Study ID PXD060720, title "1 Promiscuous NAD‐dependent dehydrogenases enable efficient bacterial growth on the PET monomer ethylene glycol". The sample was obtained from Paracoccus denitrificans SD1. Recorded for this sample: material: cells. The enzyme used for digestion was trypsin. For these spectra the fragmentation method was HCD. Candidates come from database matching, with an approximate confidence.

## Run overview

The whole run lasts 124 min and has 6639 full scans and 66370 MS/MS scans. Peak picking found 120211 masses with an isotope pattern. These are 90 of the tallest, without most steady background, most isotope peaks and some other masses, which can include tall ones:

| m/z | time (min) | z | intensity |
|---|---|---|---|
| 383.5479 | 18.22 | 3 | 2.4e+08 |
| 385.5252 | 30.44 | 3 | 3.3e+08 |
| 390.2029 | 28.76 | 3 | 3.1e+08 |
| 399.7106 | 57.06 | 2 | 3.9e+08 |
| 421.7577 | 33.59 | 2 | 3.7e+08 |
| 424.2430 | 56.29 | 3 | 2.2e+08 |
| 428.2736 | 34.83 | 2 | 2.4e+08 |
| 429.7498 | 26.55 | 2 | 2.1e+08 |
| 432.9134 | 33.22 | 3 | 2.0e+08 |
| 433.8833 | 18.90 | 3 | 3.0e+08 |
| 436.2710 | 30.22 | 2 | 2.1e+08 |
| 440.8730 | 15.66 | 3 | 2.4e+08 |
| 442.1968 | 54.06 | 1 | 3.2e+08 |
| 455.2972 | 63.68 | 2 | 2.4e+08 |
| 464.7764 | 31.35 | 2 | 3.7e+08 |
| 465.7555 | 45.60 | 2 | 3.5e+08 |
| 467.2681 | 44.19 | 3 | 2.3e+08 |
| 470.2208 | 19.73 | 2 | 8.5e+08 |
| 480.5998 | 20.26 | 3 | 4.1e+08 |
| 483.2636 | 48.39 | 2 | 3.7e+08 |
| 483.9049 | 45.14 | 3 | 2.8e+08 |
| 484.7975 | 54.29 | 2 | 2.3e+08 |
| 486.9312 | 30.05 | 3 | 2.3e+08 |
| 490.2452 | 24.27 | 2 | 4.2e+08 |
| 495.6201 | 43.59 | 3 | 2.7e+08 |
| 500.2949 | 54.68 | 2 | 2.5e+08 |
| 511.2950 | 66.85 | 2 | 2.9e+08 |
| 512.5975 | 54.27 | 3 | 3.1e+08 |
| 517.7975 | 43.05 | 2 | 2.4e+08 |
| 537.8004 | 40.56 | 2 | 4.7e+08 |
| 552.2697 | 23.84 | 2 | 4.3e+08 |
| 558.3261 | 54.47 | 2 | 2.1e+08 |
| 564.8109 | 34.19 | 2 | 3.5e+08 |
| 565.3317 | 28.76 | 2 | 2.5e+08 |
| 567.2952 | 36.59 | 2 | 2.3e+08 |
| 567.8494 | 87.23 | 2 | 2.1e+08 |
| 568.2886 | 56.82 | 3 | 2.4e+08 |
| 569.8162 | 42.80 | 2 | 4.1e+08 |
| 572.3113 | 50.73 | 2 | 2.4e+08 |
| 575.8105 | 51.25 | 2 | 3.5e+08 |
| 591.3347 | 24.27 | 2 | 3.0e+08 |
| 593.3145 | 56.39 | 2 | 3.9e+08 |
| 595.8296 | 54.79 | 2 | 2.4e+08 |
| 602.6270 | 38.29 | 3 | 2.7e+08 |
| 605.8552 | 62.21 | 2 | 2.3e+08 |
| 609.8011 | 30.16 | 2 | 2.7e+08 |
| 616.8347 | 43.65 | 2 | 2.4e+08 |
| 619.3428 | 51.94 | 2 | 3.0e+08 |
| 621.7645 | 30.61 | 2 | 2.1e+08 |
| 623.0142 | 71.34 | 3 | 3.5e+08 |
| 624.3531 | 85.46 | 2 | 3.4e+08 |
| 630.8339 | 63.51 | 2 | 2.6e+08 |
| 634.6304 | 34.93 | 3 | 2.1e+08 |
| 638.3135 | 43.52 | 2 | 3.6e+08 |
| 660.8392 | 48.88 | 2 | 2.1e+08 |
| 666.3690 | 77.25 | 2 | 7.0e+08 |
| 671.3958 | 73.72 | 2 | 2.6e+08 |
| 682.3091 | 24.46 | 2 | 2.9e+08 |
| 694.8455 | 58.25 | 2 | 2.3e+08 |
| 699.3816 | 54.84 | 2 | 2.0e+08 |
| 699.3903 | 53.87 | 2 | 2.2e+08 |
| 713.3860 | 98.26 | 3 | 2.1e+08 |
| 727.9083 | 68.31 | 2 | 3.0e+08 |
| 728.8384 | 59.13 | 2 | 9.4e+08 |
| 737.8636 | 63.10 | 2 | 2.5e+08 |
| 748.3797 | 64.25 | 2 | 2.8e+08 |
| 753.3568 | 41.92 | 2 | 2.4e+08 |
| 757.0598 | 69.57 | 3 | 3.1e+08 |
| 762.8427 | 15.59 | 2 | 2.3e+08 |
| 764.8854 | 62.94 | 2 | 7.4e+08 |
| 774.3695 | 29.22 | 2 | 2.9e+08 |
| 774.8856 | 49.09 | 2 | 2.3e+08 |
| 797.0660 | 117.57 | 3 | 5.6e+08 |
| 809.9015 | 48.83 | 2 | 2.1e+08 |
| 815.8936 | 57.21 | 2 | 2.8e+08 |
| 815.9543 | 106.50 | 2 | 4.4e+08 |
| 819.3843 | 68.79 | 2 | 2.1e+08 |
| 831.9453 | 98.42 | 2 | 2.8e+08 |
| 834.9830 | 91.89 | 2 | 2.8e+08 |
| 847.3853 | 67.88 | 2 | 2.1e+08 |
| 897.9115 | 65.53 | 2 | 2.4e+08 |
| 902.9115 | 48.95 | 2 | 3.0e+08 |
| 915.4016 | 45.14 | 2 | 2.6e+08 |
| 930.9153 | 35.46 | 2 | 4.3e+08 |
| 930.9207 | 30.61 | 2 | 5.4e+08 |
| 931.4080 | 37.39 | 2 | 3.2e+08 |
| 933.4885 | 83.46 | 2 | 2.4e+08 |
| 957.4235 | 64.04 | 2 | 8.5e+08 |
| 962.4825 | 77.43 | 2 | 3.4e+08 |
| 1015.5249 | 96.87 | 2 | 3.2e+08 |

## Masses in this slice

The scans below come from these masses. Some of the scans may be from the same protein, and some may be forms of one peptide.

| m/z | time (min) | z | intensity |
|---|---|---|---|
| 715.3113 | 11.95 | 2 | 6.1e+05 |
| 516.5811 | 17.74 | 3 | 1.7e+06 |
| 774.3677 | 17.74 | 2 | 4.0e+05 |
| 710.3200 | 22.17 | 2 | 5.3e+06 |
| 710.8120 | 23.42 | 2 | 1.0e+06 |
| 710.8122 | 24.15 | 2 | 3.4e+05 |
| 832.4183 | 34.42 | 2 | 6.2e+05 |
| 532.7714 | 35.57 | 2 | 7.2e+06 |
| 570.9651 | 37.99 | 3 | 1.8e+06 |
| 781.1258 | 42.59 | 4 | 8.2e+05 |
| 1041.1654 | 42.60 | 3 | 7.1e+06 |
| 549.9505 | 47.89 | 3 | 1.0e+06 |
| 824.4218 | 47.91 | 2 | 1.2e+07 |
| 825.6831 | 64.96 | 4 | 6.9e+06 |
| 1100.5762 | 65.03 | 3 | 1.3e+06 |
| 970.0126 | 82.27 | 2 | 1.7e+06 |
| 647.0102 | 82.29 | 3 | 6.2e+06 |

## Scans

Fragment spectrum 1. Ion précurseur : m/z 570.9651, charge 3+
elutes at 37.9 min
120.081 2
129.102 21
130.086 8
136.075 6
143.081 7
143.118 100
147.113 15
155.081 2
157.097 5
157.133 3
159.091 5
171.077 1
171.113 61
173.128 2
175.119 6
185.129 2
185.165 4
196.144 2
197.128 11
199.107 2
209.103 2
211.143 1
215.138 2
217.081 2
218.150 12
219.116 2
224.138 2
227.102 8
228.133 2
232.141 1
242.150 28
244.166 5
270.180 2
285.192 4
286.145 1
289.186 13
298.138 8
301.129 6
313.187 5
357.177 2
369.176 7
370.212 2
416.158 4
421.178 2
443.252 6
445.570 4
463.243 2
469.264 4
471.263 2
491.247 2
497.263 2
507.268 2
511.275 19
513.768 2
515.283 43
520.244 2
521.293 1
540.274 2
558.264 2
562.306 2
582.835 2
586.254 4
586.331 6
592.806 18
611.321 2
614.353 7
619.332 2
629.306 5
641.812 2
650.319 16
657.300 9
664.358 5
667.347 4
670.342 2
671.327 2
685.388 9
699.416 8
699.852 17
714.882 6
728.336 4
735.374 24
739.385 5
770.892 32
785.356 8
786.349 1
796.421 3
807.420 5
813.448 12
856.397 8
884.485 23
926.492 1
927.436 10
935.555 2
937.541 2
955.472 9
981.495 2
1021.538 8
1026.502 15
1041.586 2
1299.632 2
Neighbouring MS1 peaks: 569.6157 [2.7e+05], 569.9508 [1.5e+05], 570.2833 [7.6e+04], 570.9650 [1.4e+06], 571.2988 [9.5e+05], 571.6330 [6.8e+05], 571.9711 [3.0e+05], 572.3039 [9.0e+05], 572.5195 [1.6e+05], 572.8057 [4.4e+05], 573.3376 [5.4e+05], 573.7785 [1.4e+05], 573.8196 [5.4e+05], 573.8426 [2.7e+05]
Likeliest peptide: GLAAVDYHAQAVPEAAK
Confidence: almost certain, 99%
Other contenders: none close
From: Carboxyl-terminal protease (Pden_2508, A1B501)
Fragment matches:
y1	147.113
y2	218.150
y3	289.186
y5	515.283
y6	614.353
y7	685.388
y8	813.448
y9	884.485
y10	1021.538
y10^2+	511.275
y11^2+	592.806
y12	1299.632
y12^2+	650.319
y13^2+	699.852
y14^2+	735.374
y15^2+	770.892
b2	171.113
b3	242.150
b4	313.187
b10	1026.502
y1-H2O	129.102
y1-NH3	130.086
y8-NH3	796.421
y12-NH3^2+	641.812
b3-H2O	224.138
a2	143.118
a4	285.192
internal AA	143.081
internal LA-CO	157.133
internal LA	185.129
internal VP	197.128
internal PE-CO	199.107
internal HA	209.103
internal PE	227.102
internal PEA	298.138
internal YH	301.129
internal AAVD	357.177
internal PEAA	369.176
internal DYH	416.158
imm Y	136.075

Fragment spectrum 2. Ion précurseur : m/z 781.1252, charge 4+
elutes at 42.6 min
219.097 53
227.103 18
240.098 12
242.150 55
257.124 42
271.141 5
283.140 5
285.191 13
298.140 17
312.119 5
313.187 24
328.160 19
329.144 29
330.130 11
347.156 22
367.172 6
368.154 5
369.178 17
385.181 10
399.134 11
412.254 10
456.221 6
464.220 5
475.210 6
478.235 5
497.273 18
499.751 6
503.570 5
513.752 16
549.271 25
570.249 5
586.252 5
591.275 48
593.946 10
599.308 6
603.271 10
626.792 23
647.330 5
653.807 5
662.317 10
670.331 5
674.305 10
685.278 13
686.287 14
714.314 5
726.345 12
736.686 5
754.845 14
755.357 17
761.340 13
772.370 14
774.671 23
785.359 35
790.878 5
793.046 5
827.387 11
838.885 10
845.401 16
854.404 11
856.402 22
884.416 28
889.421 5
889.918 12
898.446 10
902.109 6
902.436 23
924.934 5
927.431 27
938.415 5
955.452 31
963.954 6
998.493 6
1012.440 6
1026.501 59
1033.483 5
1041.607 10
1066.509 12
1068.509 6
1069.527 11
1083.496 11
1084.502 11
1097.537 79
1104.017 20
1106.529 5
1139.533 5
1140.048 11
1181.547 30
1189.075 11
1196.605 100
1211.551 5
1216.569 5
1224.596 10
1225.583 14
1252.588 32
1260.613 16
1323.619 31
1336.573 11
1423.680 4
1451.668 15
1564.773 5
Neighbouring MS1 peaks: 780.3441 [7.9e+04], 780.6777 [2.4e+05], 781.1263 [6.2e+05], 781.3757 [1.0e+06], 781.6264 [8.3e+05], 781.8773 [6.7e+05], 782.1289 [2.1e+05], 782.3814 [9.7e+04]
Relative to scan 1, this peptide measures about 1410.60 Da heavier. Recurring here: scan 1's b3, b4 and b10. Shifted by that mass, divided by the ion's charge: that scan's y10^2+ to 1216.569 (y25^2+ here).
Likeliest peptide: GLAAVDYHAQAVPEAAKPANTGEDAAQGAQAE
Confidence: almost certain, 99%
Other contenders: none close
From: Carboxyl-terminal protease (Pden_2508, A1B501)
Fragment matches:
y2	219.097
y3	347.156
y5	475.210
y6	603.271
y7	674.305
y25^2+	1216.569
b3	242.150
b4	313.187
b5	412.254
b9	898.446
b10	1026.501
b10^2+	513.752
b11	1097.537
b11^2+	549.271
b12	1196.605
b13^2+	647.330
b16	1564.773
b24^2+	1189.075
b24^3+	793.046
b25^2+	1224.596
b28^3+	902.109
y3-H2O	329.144
y3-NH3	330.130
y6-NH3	586.252
y23-NH3^2+	1104.017
y24-NH3^2+	1139.533
a4	285.191
internal AQG	257.124
internal AQA	271.141
internal PAN	283.140
internal PEA	298.140
internal AAQG	328.160
internal PEAA	369.178
internal QGAQ	385.181
internal PEAAK	497.273
internal PANTGE	570.249

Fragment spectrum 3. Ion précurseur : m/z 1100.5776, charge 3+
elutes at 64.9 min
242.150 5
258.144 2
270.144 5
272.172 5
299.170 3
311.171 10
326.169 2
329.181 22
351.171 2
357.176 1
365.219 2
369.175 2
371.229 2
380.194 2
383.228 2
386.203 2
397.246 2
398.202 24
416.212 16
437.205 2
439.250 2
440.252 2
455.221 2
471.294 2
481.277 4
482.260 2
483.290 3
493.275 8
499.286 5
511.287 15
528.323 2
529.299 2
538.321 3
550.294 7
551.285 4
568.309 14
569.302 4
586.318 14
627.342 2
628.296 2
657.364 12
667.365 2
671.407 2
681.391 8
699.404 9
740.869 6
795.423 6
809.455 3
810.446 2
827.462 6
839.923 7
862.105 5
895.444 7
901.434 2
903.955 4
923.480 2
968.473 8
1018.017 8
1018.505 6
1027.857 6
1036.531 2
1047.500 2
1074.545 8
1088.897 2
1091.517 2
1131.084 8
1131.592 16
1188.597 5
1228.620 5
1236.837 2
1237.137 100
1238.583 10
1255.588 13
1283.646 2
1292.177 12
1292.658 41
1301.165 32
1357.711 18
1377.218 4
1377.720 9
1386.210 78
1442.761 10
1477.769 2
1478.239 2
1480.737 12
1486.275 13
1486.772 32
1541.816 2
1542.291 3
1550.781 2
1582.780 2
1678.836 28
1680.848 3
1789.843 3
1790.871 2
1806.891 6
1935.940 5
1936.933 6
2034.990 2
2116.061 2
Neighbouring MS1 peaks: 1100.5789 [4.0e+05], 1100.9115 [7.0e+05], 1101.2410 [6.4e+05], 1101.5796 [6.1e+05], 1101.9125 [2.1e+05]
Likeliest peptide: SIQSLGIQPDIIVEQPTPKPQEEDEAGKPR
Confidence: almost certain, 99%
Other contenders: none close
From: Carboxyl-terminal protease (Pden_2508, A1B501)
Fragment matches:
y2	272.172
y5	528.323
y6	657.364
y8	901.434
y11	1255.588
y11^2+	628.296
y13	1480.737
y13^2+	740.869
y15	1678.836
y15^2+	839.923
y16	1806.891
y16^2+	903.955
y17	1935.940
y17^2+	968.473
y18	2034.990
y18^2+	1018.017
y19^2+	1074.545
y20^2+	1131.084
y21^2+	1188.597
y22^2+	1237.137
y23^2+	1301.165
y24^2+	1357.711
y25^2+	1386.210
y26^2+	1442.761
y27^2+	1486.275
b3	329.181
b4	416.212
b5	529.299
b6	586.318
b7	699.404
b8	827.462
y16-NH3	1789.843
y16-NH3^2+	895.444
y22-NH3^2+	1228.620
y23-NH3^2+	1292.658
y25-H2O^2+	1377.218
y27-NH3^2+	1477.769
b3-H2O	311.171
b4-H2O	398.202
b5-H2O	511.287
b6-H2O	568.309
b7-H2O	681.391
b8-H2O	809.455
b8-NH3	810.446
a7	671.407
internal IQ	242.150
internal SLG	258.144
internal GIQ	299.170
internal PDI	326.169
internal VEQ	357.176
internal SLGI	371.229
internal QSLG	386.203
internal PDIIV	538.321
internal PDIIVE	667.365
y20^2+ 13C	1131.592
y25-H2O^2+ 13C	1377.720
y27^2+ 13C	1486.772
y17 13C	1936.933

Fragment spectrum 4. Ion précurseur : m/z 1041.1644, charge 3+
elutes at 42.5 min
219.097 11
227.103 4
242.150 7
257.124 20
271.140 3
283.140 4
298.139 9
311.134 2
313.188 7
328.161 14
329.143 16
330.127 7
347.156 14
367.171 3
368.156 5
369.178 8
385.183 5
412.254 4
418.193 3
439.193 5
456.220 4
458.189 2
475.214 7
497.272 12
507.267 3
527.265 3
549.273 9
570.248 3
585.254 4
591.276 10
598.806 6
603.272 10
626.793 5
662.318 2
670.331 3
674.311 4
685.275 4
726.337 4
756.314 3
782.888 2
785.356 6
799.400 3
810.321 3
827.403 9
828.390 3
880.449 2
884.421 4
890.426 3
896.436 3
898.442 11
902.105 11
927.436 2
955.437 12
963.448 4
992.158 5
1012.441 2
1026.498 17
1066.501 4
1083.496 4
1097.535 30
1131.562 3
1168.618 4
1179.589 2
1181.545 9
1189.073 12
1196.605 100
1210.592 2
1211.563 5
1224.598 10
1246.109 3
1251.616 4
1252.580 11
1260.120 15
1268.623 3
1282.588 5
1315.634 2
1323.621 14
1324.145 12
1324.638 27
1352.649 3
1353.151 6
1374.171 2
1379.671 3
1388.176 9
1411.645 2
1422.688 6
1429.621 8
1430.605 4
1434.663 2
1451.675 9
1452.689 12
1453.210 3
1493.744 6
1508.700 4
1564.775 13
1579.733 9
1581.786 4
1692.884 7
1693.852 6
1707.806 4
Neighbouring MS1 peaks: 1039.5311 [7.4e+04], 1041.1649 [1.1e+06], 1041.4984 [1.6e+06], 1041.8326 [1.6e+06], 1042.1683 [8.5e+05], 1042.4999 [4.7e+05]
The same neutral mass as scan 2, at another charge and at about the same time. Shared peaks include scan 2's b16, b24^2+, b25^2+, y2, y3, y5, y6 and y7.
Likeliest peptide: GLAAVDYHAQAVPEAAKPANTGEDAAQGAQAE
Confidence: almost certain, 99%
Other contenders: none close
From: Carboxyl-terminal protease (Pden_2508, A1B501)
Fragment matches:
y2	219.097
y3	347.156
y4	418.193
y5	475.214
y6	603.272
y7	674.311
y15	1429.621
y20^2+	963.448
b3	242.150
b4	313.188
b5	412.254
b8	827.403
b9	898.442
b10	1026.498
b11	1097.535
b11^2+	549.273
b12	1196.605
b12^2+	598.806
b14	1422.688
b15	1493.744
b16	1564.775
b16^2+	782.888
b17	1692.884
b23^2+	1131.562
b24^2+	1189.073
b25^2+	1224.598
b26^2+	1260.120
b27^2+	1324.145
b28^2+	1352.649
b29^2+	1388.176
y3-H2O	329.143
y3-NH3	330.127
y5-NH3	458.189
b12-NH3	1179.589
b27-NH3^2+	1315.634
b29-NH3^2+	1379.671
a12	1168.618
internal PE	227.103
internal AQG	257.124
internal AQA	271.140
internal PAN	283.140
internal PEA	298.139
internal AAQG	328.161
internal PEAA	369.178
internal QGAQ	385.183
internal PEAAK	497.272
internal PANTGE	570.248
b27^2+ 13C	1324.638
b28^2+ 13C	1353.151

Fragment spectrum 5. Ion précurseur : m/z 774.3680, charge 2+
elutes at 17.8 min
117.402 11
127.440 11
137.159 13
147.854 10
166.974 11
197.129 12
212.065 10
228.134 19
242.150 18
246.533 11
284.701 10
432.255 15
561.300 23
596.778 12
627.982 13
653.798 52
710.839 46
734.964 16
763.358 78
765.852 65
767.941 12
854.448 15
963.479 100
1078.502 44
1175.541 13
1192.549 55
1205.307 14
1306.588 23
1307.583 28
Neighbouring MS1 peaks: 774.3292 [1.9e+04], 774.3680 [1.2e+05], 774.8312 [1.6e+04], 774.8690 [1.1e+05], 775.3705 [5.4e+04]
Likeliest peptide: GALNNDSISDEERK
Confidence: almost certain, 99%
Other contenders: none close
From: Carboxyl-terminal protease (Pden_2508, A1B501)
Fragment matches:
y3	432.255
y4	561.300
y6	763.358
y8	963.479
y9	1078.502
y10	1192.549
y10^2+	596.778
y11	1306.588
y11^2+	653.798
b3	242.150
p-NH3^2+	765.852
internal LN	228.134
y11 13C	1307.583

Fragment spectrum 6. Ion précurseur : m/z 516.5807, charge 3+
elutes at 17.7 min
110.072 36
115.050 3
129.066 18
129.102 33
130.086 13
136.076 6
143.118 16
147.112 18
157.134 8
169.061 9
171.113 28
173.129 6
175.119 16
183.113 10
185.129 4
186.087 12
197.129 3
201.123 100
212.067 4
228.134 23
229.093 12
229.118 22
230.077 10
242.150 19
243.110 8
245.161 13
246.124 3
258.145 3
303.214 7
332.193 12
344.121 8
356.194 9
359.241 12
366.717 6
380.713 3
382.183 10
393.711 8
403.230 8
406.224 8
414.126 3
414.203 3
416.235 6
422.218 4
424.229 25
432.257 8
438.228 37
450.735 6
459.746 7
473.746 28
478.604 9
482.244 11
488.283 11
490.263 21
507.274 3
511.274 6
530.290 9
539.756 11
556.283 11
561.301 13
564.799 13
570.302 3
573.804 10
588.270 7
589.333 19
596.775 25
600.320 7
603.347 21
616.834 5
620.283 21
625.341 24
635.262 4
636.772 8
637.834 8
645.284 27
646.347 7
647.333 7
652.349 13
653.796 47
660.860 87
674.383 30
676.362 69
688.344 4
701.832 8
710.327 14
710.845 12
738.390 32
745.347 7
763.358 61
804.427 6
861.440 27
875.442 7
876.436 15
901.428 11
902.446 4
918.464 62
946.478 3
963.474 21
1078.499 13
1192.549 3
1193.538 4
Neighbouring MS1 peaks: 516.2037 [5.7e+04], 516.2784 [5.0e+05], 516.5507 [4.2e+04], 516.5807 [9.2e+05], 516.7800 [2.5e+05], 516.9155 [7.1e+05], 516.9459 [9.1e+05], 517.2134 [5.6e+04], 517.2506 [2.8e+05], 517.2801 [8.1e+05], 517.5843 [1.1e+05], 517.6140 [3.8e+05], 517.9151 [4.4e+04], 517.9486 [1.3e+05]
Same neutral mass as scan 5, at another charge and at about the same time. Recurring here: scan 5's y3, y4, y6, y8, y9, y10, y10^2+ and y11^2+.
Likeliest peptide: GALNNDSISDEERK
Confidence: almost certain, 99%
Other contenders: none close
From: Carboxyl-terminal protease (Pden_2508, A1B501)
Fragment matches:
y1	147.112
y2	303.214
y3	432.257
y4	561.301
y6	763.358
y6^2+	382.183
y7	876.436
y8	963.474
y8^2+	482.244
y9	1078.499
y9^2+	539.756
y10	1192.549
y10^2+	596.775
y11^2+	653.796
b2	129.066
b3	242.150
b4	356.194
y1-H2O	129.102
y1-NH3	130.086
y6-H2O	745.347
y10-NH3^2+	588.270
y11-NH3^2+	645.284
y12-NH3^2+	701.832
internal NND	344.121
Probably mixed in: LGGQSTEAIR (2+, m/z 516.28): b2 171.113, y1 175.119, b3 228.134, y3 359.241, y4 488.283, y5 589.333, y6 676.362, y8 861.440, y9 918.464

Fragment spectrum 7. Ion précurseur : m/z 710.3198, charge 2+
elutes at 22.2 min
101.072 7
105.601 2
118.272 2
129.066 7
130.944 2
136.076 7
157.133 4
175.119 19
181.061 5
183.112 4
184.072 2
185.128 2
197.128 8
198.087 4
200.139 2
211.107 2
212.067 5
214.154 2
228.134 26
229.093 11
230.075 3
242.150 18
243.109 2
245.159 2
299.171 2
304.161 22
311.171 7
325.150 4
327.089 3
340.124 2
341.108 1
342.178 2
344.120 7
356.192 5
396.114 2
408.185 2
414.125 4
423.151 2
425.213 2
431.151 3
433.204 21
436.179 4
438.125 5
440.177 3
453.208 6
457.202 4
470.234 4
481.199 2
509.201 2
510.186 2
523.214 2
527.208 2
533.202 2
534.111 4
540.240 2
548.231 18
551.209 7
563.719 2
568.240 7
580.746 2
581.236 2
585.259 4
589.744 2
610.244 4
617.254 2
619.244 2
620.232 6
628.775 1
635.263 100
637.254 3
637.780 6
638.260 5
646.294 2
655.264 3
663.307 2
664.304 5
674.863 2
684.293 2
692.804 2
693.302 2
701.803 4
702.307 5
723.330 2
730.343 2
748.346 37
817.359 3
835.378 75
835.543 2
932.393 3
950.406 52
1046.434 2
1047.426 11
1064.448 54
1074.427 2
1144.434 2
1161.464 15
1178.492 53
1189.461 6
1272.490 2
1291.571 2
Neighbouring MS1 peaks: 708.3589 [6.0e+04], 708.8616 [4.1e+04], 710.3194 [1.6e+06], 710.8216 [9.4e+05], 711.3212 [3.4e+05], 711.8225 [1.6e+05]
Against scan 6, the neutral mass is about 128.10 Da lighter. Recurring here: that scan's b2, b3 and b4. Moved by the same mass: scan 6's y2 to 175.119 (y1 here), y3 to 304.161 (y2 here), y4 to 433.204 (y3 here), y6 to 635.263 (y5 here), y7 to 748.346 (y6 here).
Likeliest peptide: GALNNDSISDEER
Confidence: almost certain, 99%
Other contenders: none close
From: Carboxyl-terminal protease (Pden_2508, A1B501)
Fragment matches:
y1	175.119
y2	304.161
y3	433.204
y4	548.231
y5	635.263
y6	748.346
y7	835.378
y8	950.406
y9	1064.448
y10	1178.492
y10^2+	589.744
y11	1291.571
y11^2+	646.294
b2	129.066
b3	242.150
b4	356.192
b5	470.234
b6	585.259
y5-H2O	617.254
y6-H2O	730.343
y8-H2O	932.393
y9-H2O	1046.434
y9-NH3	1047.426
y10-NH3	1161.464
y10-H2O^2+	580.746
y10-NH3^2+	581.236
y11-NH3^2+	637.780
b5-NH3	453.208
b6-NH3	568.240
b7-NH3	655.264
a2	101.072
a3	214.154
p-NH3^2+	701.803
internal AL-CO	157.133
internal AL	185.128
internal LN-CO	200.139
internal LN	228.134
internal NN	229.093
internal ND	230.075
internal ALN	299.171
internal LNN	342.178
internal NND	344.120
internal NNDS	431.151
internal LNND	457.202
p-NH3^2+ 13C	702.307

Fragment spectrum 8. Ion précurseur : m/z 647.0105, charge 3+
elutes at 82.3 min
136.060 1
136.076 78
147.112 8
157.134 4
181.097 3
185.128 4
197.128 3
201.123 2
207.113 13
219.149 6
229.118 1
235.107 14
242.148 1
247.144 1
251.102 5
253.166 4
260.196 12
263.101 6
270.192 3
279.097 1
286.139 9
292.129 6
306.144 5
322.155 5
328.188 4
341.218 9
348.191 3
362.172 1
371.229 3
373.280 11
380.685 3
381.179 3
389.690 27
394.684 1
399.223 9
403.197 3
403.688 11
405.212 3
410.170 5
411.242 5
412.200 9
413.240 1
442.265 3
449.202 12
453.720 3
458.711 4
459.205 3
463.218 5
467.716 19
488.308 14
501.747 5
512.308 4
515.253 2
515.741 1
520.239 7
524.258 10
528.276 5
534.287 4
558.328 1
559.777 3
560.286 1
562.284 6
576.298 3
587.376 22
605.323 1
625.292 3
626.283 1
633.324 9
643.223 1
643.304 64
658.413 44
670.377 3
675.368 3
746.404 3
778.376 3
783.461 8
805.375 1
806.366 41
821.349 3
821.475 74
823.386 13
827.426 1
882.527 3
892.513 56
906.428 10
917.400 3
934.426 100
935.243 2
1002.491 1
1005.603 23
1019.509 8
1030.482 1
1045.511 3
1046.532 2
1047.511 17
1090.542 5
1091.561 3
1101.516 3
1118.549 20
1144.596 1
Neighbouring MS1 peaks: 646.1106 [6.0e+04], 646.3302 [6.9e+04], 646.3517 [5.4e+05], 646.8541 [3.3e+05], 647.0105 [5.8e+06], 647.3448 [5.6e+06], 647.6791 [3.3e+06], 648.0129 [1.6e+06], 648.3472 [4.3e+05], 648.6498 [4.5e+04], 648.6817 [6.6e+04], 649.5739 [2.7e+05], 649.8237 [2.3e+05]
Likeliest peptide: LREEDYQLAYAVDILK
Confidence: almost certain, 99%
Other contenders: none close
From: Carboxyl-terminal protease (Pden_2508, A1B501)
Fragment matches:
y1	147.112
y2	260.196
y3	373.280
y4	488.308
y5	587.376
y6	658.413
y7	821.475
y7^2+	411.242
y8	892.513
y9	1005.603
b2	270.192
b4	528.276
b5	643.304
b5^2+	322.155
b6	806.366
b6^2+	403.688
b7	934.426
b7^2+	467.716
b8	1047.511
b8^2+	524.258
b9	1118.549
b9^2+	559.777
y10-H2O^2+	558.328
b2-NH3	253.166
b5-H2O	625.292
b5-NH3	626.283
b6-H2O^2+	394.684
b7-NH3	917.400
b7-H2O^2+	458.711
b7-NH3^2+	459.205
b8-NH3	1030.482
b8-H2O^2+	515.253
b8-NH3^2+	515.741
b9-NH3	1101.516
a6	778.376
a7	906.428
a8	1019.509
internal LA-CO	157.134
internal LA	185.128
internal DI-CO	201.123
internal AY-CO	207.113
internal DI	229.118
internal AY	235.107
internal QL	242.148
internal DY-CO	251.102
internal DY	279.097
internal AVD	286.139
internal YQ	292.129
internal AYA	306.144
internal VDI	328.188
internal LAY	348.191
internal AVDI	399.223
internal YQL	405.212
internal YAVD	449.202
internal DYQL	520.239
imm Y	136.076
Probably mixed in: FDFVIIDTPPK (2+, m/z 646.35): b2 263.101, y3 341.218, b3 410.170, y4 442.265, y6 670.377, y7 783.461, y8 882.527

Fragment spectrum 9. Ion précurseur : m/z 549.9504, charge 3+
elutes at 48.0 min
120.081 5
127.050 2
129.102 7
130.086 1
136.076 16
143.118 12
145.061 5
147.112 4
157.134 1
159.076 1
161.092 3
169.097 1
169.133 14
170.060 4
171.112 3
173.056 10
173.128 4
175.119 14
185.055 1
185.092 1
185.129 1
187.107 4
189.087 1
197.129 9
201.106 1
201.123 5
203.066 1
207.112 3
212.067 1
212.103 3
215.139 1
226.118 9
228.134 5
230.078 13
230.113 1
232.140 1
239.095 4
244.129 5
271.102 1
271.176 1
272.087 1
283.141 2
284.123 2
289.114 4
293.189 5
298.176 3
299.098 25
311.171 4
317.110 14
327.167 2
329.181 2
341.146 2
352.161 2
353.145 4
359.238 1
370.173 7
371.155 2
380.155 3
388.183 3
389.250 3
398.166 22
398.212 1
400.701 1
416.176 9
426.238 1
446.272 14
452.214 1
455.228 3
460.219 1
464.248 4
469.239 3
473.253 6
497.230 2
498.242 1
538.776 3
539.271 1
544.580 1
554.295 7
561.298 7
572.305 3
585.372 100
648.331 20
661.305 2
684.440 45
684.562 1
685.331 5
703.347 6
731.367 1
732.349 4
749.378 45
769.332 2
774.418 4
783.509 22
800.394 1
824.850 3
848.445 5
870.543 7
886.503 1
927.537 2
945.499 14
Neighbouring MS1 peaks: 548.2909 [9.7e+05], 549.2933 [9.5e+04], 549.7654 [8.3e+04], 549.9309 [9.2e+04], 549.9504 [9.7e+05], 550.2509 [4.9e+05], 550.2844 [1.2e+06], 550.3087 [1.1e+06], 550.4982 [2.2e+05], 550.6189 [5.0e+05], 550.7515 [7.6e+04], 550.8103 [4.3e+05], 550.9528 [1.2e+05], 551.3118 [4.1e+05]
Likeliest peptide: GSVQTVMPVTSDSAIR
Confidence: almost certain, 99%
Other contenders: none close
From: Carboxyl-terminal protease (Pden_2508, A1B501)
Fragment matches:
y1	175.119
y3	359.238
y4	446.272
y5	561.298
y6	648.331
y7	749.378
y8	848.445
y9	945.499
y9^2+	473.253
y10^2+	538.776
b2	145.061
b3	244.129
b6	572.305
b7	703.347
b8	800.394
y2-NH3	271.176
y7-H2O	731.367
y7-NH3	732.349
y9-H2O^2+	464.248
b2-H2O	127.050
b3-H2O	226.118
b5-H2O	455.228
b6-H2O	554.295
b7-H2O	685.331
internal PVT	298.176
internal VQT-H2O	311.171
internal VQT	329.181
internal QTVM	460.219

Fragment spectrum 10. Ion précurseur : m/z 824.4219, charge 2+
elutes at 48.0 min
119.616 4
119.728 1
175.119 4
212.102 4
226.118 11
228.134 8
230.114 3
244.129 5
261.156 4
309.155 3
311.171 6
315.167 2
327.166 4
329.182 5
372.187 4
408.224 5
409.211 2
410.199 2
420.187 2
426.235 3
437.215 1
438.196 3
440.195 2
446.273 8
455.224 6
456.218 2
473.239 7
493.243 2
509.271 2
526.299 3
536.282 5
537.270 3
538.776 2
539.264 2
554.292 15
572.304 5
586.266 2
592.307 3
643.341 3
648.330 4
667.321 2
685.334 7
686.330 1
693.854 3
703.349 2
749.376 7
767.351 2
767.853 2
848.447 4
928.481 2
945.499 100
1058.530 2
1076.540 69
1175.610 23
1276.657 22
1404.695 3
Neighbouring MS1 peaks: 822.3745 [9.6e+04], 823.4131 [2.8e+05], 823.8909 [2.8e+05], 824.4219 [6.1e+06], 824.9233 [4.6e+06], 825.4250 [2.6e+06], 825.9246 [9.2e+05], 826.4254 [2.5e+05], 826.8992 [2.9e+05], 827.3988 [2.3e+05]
Same neutral mass as scan 9, at another charge and at about the same time. Shared peaks include that scan's b7, y1, y4, y6, y7, y8, y9 and y10^2+.
Likeliest peptide: GSVQTVMPVTSDSAIR
Confidence: almost certain, 99%
Other contenders: none close
From: Carboxyl-terminal protease (Pden_2508, A1B501)
Fragment matches:
y1	175.119
y4	446.273
y6	648.330
y7	749.376
y8	848.447
y9	945.499
y10	1076.540
y10^2+	538.776
y11	1175.610
y12	1276.657
b3	244.129
b4	372.187
b5	473.239
b6	572.304
b7	703.349
y9-NH3	928.481
y10-H2O	1058.530
y13-H2O^2+	693.854
b3-H2O	226.118
b5-H2O	455.224
b6-H2O	554.292
b7-H2O	685.334
internal QT-H2O	212.102
internal VQ	228.134
internal QT	230.114
internal VQT-H2O	311.171
internal SVQ	315.167
internal VQT	329.182

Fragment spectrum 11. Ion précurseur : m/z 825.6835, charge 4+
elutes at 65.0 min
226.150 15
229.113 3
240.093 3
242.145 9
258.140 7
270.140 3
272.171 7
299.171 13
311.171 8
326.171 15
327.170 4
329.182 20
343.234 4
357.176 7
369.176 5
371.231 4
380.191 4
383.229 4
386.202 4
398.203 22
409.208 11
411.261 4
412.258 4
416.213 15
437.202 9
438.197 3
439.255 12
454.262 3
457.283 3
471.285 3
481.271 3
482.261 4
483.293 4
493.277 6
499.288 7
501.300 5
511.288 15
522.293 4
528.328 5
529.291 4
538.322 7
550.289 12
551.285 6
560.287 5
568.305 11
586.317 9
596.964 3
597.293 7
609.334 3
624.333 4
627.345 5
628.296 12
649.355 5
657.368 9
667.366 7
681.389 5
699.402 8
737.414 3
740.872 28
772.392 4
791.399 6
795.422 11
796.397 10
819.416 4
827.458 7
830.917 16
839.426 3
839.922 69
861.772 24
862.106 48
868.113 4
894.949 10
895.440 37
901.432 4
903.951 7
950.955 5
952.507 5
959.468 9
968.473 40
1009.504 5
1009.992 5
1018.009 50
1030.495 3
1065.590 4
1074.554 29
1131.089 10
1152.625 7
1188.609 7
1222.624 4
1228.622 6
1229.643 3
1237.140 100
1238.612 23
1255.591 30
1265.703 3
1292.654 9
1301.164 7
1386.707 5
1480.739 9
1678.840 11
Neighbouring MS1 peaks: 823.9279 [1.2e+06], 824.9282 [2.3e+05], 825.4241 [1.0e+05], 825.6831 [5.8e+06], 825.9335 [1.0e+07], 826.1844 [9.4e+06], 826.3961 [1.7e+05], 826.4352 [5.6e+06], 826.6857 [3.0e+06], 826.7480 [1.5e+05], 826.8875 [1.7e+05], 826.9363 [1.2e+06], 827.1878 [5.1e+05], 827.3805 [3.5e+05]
Same neutral mass as scan 3, in a different charge state and at about the same time. Shared peaks include that scan's y16^2+, y17^2+, y18^2+, y19^2+, y20^2+, y21^2+, y22^2+ and y23^2+.
Likeliest peptide: SIQSLGIQPDIIVEQPTPKPQEEDEAGKPR
Confidence: almost certain, 99%
Other contenders: none close
From: Carboxyl-terminal protease (Pden_2508, A1B501)
Fragment matches:
y2	272.171
y4	457.283
y5	528.328
y6	657.368
y7	772.392
y7^3+	258.140
y8	901.432
y9	1030.495
y11	1255.591
y11^2+	628.296
y13	1480.739
y13^2+	740.872
y14^2+	791.399
y15	1678.840
y15^2+	839.922
y15^3+	560.287
y16^2+	903.951
y17^2+	968.473
y18^2+	1018.009
y19^2+	1074.554
y20^2+	1131.089
y21^2+	1188.609
y22^2+	1237.140
y23^2+	1301.164
b3	329.182
b4	416.213
b5	529.291
b6	586.317
b7	699.402
b8	827.458
b11	1152.625
b12	1265.703
b25^2+	1386.707
y15-H2O^2+	830.917
y16-H2O^2+	894.949
y16-NH3^2+	895.440
y17-H2O^2+	959.468
y18-NH3^2+	1009.504
y22-NH3^2+	1228.622
y23-NH3^2+	1292.654
b3-H2O	311.171
b4-H2O	398.203
b5-H2O	511.288
b6-H2O	568.305
b7-H2O	681.389
a5	501.300
internal GIQ	299.171
internal PDI	326.171
internal VEQ	357.176
internal SLGI	371.231
internal QSLG	386.202
internal LGIQ	412.258
internal PDII	439.255
internal PDIIV	538.322
internal PDIIVE	667.366

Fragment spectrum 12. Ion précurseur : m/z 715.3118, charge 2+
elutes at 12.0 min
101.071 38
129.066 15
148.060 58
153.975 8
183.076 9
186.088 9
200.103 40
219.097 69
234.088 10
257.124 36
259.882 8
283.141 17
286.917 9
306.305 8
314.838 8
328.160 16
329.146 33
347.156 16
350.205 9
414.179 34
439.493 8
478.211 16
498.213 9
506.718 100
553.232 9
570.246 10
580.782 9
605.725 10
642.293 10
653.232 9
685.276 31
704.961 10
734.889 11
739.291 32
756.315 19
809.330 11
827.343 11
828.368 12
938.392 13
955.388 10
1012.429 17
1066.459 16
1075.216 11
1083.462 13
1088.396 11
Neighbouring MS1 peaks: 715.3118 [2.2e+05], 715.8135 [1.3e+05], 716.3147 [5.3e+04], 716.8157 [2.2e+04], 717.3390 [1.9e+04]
Likeliest peptide: PANTGEDAAQGAQAE
Confidence: almost certain, 99%
Other contenders: none close
From: Carboxyl-terminal protease (Pden_2508, A1B501)
Fragment matches:
y1	148.060
y2	219.097
y3	347.156
b3	283.141
b6	570.246
b7	685.276
b8	756.315
b9	827.343
b11	1012.429
b12	1083.462
y3-H2O	329.146
b6-NH3	553.232
b8-NH3	739.291
b9-H2O	809.330
b10-NH3	938.392
b12-NH3	1066.459
internal GA	129.066
internal AN	186.088
internal AQ	200.103
internal AQG	257.124
internal AAQG	328.160
imm Q	101.071

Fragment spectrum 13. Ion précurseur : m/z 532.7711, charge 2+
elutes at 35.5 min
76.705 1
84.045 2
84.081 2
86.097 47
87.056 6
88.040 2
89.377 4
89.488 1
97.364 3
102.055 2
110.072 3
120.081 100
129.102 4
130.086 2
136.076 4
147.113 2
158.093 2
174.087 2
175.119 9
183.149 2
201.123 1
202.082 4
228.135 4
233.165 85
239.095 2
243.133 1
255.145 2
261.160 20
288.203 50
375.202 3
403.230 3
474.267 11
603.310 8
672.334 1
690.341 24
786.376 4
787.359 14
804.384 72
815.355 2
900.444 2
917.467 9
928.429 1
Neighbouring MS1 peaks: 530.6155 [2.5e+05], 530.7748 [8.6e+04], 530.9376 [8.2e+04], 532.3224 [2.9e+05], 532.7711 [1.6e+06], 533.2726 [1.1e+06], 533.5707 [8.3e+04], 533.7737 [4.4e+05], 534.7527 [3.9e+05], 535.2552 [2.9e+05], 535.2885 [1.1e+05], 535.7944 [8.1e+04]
Likeliest peptide: FLNSEADLR
Confidence: almost certain, 99%
Other contenders: none close
From: Carboxyl-terminal protease (Pden_2508, A1B501)
Fragment matches:
y1	175.119
y2	288.203
y3	403.230
y4	474.267
y5	603.310
y6	690.341
y7	804.384
y8	917.467
b2	261.160
b3	375.202
y1-NH3	158.093
y6-H2O	672.334
y7-H2O	786.376
y7-NH3	787.359
y8-NH3	900.444
a2	233.165
internal NS-CO	174.087
internal NS	202.082
internal LN	228.135
imm E-H2O	84.045
imm L/I	86.097
imm N	87.056
imm D	88.040
imm E	102.055
imm F	120.081

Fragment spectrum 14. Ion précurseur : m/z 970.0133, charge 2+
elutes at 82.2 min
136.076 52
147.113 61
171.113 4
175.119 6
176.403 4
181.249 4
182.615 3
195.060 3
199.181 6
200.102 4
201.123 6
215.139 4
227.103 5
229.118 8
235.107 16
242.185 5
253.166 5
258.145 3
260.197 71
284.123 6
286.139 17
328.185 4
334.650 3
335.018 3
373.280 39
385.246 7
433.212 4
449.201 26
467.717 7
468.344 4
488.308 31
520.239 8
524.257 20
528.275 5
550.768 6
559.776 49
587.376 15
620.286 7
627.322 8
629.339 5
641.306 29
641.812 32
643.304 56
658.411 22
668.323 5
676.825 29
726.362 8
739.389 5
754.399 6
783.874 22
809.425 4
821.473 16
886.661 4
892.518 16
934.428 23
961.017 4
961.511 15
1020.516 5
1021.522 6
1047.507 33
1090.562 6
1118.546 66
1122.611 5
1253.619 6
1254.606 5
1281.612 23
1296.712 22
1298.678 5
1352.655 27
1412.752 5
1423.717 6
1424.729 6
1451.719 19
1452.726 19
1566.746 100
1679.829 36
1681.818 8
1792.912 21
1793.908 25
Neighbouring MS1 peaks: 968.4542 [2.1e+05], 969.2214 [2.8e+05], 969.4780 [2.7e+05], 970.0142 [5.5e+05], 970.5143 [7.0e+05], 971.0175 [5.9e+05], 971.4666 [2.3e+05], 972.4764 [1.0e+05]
The same neutral mass as scan 8, in a different charge state and at about the same time. Recurring here: that scan's y1, y2, y3, y4, y5, y6, y7 and y8.
Likeliest peptide: LREEDYQLAYAVDILK
Confidence: almost certain, 99%
Other contenders: none close
From: Carboxyl-terminal protease (Pden_2508, A1B501)
Fragment matches:
y1	147.113
y2	260.197
y3	373.280
y4	488.308
y5	587.376
y6	658.411
y7	821.473
y8	892.518
y11	1296.712
b4	528.275
b5	643.304
b7	934.428
b8	1047.507
b8^2+	524.257
b9	1118.546
b9^2+	559.776
b10	1281.612
b10^2+	641.306
b11	1352.655
b11^2+	676.825
b12	1451.719
b12^2+	726.362
b13	1566.746
b13^2+	783.874
b14	1679.829
b15	1792.912
y2-H2O	242.185
b2-NH3	253.166
b9-H2O^2+	550.768
b11-NH3^2+	668.323
a10	1253.619
a12	1423.717
p-H2O^2+	961.017
p-NH3^2+	961.511
internal AV	171.113
internal DI-CO	201.123
internal DI	229.118
internal AY	235.107
internal AVD	286.139
internal VDI	328.185
internal YAVD	449.201
internal DYQL	520.239
imm Y	136.076
b10^2+ 13C	641.812
a12 13C	1424.729
b12 13C	1452.726
b15 13C	1793.908

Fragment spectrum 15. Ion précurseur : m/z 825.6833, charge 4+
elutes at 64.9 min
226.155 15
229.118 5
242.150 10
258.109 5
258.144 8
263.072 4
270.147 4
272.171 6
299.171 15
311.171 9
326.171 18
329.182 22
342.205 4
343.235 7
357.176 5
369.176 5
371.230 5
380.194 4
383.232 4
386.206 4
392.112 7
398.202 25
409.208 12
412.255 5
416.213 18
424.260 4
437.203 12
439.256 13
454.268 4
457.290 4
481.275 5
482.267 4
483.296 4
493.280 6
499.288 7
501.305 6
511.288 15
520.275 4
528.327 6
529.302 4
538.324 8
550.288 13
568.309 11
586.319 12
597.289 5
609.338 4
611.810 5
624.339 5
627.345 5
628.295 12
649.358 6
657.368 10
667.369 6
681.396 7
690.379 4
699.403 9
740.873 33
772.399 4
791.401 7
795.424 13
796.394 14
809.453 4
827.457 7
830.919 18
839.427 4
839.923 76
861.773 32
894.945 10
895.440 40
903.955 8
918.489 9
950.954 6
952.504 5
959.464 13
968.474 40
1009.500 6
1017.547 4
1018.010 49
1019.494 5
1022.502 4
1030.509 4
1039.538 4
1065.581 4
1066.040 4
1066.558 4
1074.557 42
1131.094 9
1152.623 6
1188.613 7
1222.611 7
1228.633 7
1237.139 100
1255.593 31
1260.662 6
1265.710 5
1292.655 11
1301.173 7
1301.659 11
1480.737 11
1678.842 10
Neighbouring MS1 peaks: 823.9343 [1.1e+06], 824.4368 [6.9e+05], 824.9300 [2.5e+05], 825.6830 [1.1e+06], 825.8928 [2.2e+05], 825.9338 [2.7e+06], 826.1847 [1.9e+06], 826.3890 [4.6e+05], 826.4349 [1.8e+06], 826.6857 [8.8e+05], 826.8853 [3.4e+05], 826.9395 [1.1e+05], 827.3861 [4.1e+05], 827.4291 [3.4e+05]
The same precursor as scan 11 and at about the same time. Recurring here: scan 11's y16^2+, y17^2+, y18^2+, y19^2+, y20^2+, y21^2+, y22^2+ and y23^2+.
Likeliest peptide: SIQSLGIQPDIIVEQPTPKPQEEDEAGKPR
Confidence: almost certain, 99%
Other contenders: none close
From: Carboxyl-terminal protease (Pden_2508, A1B501)
Fragment matches:
y2	272.171
y4	457.290
y5	528.327
y6	657.368
y7	772.399
y11	1255.593
y11^2+	628.295
y13	1480.737
y13^2+	740.873
y14^2+	791.401
y15	1678.842
y15^2+	839.923
y16^2+	903.955
y17^2+	968.474
y18^2+	1018.010
y19^2+	1074.557
y20^2+	1131.094
y21^2+	1188.613
y22^2+	1237.139
y23^2+	1301.173
b3	329.182
b4	416.213
b5	529.302
b6	586.319
b7	699.403
b8	827.457
b10	1039.538
b11	1152.623
b12	1265.710
y15-H2O^2+	830.919
y16-H2O^2+	894.945
y16-NH3^2+	895.440
y17-H2O^2+	959.464
y18-NH3^2+	1009.500
y19-NH3^2+	1066.040
y22-NH3^2+	1228.633
y23-NH3^2+	1292.655
b3-H2O	311.171
b4-H2O	398.202
b5-H2O	511.288
b6-H2O	568.309
b7-H2O	681.396
b8-H2O	809.453
b10-NH3	1022.502
a5	501.305
internal PK	226.155
internal DI	229.118
internal IQ	242.150
internal EQ	258.109
internal SLG	258.144
internal GIQ	299.171
internal PDI	326.171
internal DII	342.205
internal VEQ	357.176
internal SLGI	371.230
internal QSLG	386.206
internal LGIQ	412.255
internal PDII	439.256
internal PDIIV	538.324
internal PDIIVE	667.369

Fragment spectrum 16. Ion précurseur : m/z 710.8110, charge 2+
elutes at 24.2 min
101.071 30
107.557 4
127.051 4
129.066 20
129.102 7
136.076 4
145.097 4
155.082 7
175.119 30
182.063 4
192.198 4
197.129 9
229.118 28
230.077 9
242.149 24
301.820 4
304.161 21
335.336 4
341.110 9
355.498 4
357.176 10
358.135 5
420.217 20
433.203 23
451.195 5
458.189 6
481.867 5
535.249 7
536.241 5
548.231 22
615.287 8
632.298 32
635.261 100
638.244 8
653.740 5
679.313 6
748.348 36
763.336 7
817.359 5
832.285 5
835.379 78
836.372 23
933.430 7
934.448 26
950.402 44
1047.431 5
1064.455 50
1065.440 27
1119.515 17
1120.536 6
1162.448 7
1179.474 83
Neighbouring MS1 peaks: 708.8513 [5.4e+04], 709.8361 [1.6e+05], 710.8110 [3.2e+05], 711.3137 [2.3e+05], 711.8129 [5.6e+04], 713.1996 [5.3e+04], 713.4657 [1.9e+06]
Likeliest peptide: no confident match

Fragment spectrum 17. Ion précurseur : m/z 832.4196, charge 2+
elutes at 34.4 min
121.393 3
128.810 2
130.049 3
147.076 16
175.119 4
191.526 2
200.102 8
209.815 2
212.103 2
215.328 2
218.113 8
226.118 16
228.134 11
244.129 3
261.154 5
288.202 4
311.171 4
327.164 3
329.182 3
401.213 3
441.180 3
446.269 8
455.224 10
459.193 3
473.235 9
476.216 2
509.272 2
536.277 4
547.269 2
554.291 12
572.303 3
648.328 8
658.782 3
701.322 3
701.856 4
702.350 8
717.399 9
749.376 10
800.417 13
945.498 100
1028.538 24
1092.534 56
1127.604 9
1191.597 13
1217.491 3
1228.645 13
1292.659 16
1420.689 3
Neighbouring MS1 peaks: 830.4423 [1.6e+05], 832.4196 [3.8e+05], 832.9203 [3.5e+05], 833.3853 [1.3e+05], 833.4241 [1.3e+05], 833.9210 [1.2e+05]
Against scan 9, the neutral mass is about 16.00 Da heavier. The peaks in common include scan 9's b3, b6, y1, y4, y6, y7 and y9.
Likeliest peptide: GSVQTVM[Oxidation]PVTSDSAIR
Confidence: almost certain, 99%
Other contenders: none close
From: Carboxyl-terminal protease (Pden_2508, A1B501)
Fragment matches:
y1	175.119
y2	288.202
y4	446.269
y6	648.328
y7	749.376
y9	945.498
y10	1092.534
y11	1191.597
y12	1292.659
b3	244.129
b5	473.235
b6	572.303
y10-CH4SO	1028.538
y11-CH4SO	1127.604
y12-CH4SO	1228.645
y13-H2O^2+	701.856
y13-NH3^2+	702.350
b3-H2O	226.118
b5-H2O	455.224
b6-H2O	554.291
b7-H2O	701.322
p-CH4SO^2+	800.417
internal VQ	228.134
internal VQT-H2O	311.171
internal VQT	329.182
internal QTVM[Oxidation]	476.216

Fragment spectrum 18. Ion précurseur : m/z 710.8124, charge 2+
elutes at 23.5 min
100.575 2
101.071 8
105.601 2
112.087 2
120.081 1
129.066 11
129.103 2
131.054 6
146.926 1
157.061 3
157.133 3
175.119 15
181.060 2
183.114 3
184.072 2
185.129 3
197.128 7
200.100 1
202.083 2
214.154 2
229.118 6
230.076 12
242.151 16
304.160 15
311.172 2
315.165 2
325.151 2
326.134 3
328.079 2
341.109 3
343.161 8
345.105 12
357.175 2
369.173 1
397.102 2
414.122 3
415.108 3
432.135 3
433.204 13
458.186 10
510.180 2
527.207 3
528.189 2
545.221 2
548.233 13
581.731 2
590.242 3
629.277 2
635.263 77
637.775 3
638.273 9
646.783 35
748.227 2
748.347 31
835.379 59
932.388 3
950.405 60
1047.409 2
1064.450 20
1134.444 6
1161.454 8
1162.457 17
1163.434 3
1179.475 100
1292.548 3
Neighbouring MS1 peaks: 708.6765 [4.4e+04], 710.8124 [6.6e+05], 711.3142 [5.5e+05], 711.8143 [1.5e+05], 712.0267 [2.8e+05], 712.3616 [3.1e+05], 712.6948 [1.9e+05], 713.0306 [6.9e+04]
Relative to scan 7, this peptide measures about 0.99 Da heavier. The peaks in common include that scan's y2, y3, y4, y5, y6, y7, y8 and y9. Moved by the same mass, divided by the ion's charge: that scan's b4 to 357.175, y10 to 1179.475, y10^2+ to 590.242, y11 to 1292.548, y11^2+ to 646.783.
Likeliest peptide: GALN[Deamidated]NDSISDEER
Confidence: almost certain, 99%
Other contenders: none close
From: Carboxyl-terminal protease (Pden_2508, A1B501)
Fragment matches:
y1	175.119
y2	304.160
y3	433.204
y4	548.233
y5	635.263
y6	748.347
y7	835.379
y8	950.405
y9	1064.450
y10	1179.475
y10^2+	590.242
y11	1292.548
y11^2+	646.783
b2	129.066
b3	242.151
b4	357.175
y8-H2O	932.388
y10-NH3	1162.457
y10-NH3^2+	581.731
y11-H2O^2+	637.775
y11-NH3^2+	638.273
a2	101.071
a3	214.154
internal AL-CO	157.133
internal AL	185.129
internal N[Deamidated]N-CO	202.083
internal LN[Deamidated]	229.118
internal N[Deamidated]N	230.076
internal LN[Deamidated]N	343.161
internal N[Deamidated]ND	345.105
internal N[Deamidated]NDS	432.135
internal LN[Deamidated]ND	458.186
imm R-NH3	112.087

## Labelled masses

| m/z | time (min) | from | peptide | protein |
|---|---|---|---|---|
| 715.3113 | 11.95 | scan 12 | PANTGEDAAQGAQAE | Carboxyl-terminal protease (A1B501) |
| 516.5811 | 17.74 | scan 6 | GALNNDSISDEERK | Carboxyl-terminal protease (A1B501) |
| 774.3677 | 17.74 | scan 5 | GALNNDSISDEERK | Carboxyl-terminal protease (A1B501) |
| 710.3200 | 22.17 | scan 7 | GALNNDSISDEER | Carboxyl-terminal protease (A1B501) |
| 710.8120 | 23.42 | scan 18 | GALN[Deamidated]NDSISDEER | Carboxyl-terminal protease (A1B501) |
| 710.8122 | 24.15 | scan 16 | unassigned | - |
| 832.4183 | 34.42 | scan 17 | GSVQTVM[Oxidation]PVTSDSAIR | Carboxyl-terminal protease (A1B501) |
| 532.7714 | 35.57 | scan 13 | FLNSEADLR | Carboxyl-terminal protease (A1B501) |
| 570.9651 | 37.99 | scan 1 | GLAAVDYHAQAVPEAAK | Carboxyl-terminal protease (A1B501) |
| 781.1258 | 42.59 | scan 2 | GLAAVDYHAQAVPEAAKPANTGEDAAQGAQAE | Carboxyl-terminal protease (A1B501) |
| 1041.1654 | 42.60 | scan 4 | GLAAVDYHAQAVPEAAKPANTGEDAAQGAQAE | Carboxyl-terminal protease (A1B501) |
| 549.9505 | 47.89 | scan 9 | GSVQTVMPVTSDSAIR | Carboxyl-terminal protease (A1B501) |
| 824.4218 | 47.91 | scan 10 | GSVQTVMPVTSDSAIR | Carboxyl-terminal protease (A1B501) |
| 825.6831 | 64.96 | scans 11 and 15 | SIQSLGIQPDIIVEQPTPKPQEEDEAGKPR | Carboxyl-terminal protease (A1B501) |
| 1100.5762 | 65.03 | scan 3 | SIQSLGIQPDIIVEQPTPKPQEEDEAGKPR | Carboxyl-terminal protease (A1B501) |
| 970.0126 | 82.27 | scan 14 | LREEDYQLAYAVDILK | Carboxyl-terminal protease (A1B501) |
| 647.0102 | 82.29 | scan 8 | LREEDYQLAYAVDILK | Carboxyl-terminal protease (A1B501) |

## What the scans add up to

- Scans 1, 2, 3, 4, 5, 6, 7, 8, 9, 10, 11, 12, 13, 14, 15, 17 and 18: 9 peptides of Carboxyl-terminal protease (Pden_2508, A1B501). These scans cover residues 325-340, 353-382, 387-409 and 424-471 of its 471 residues.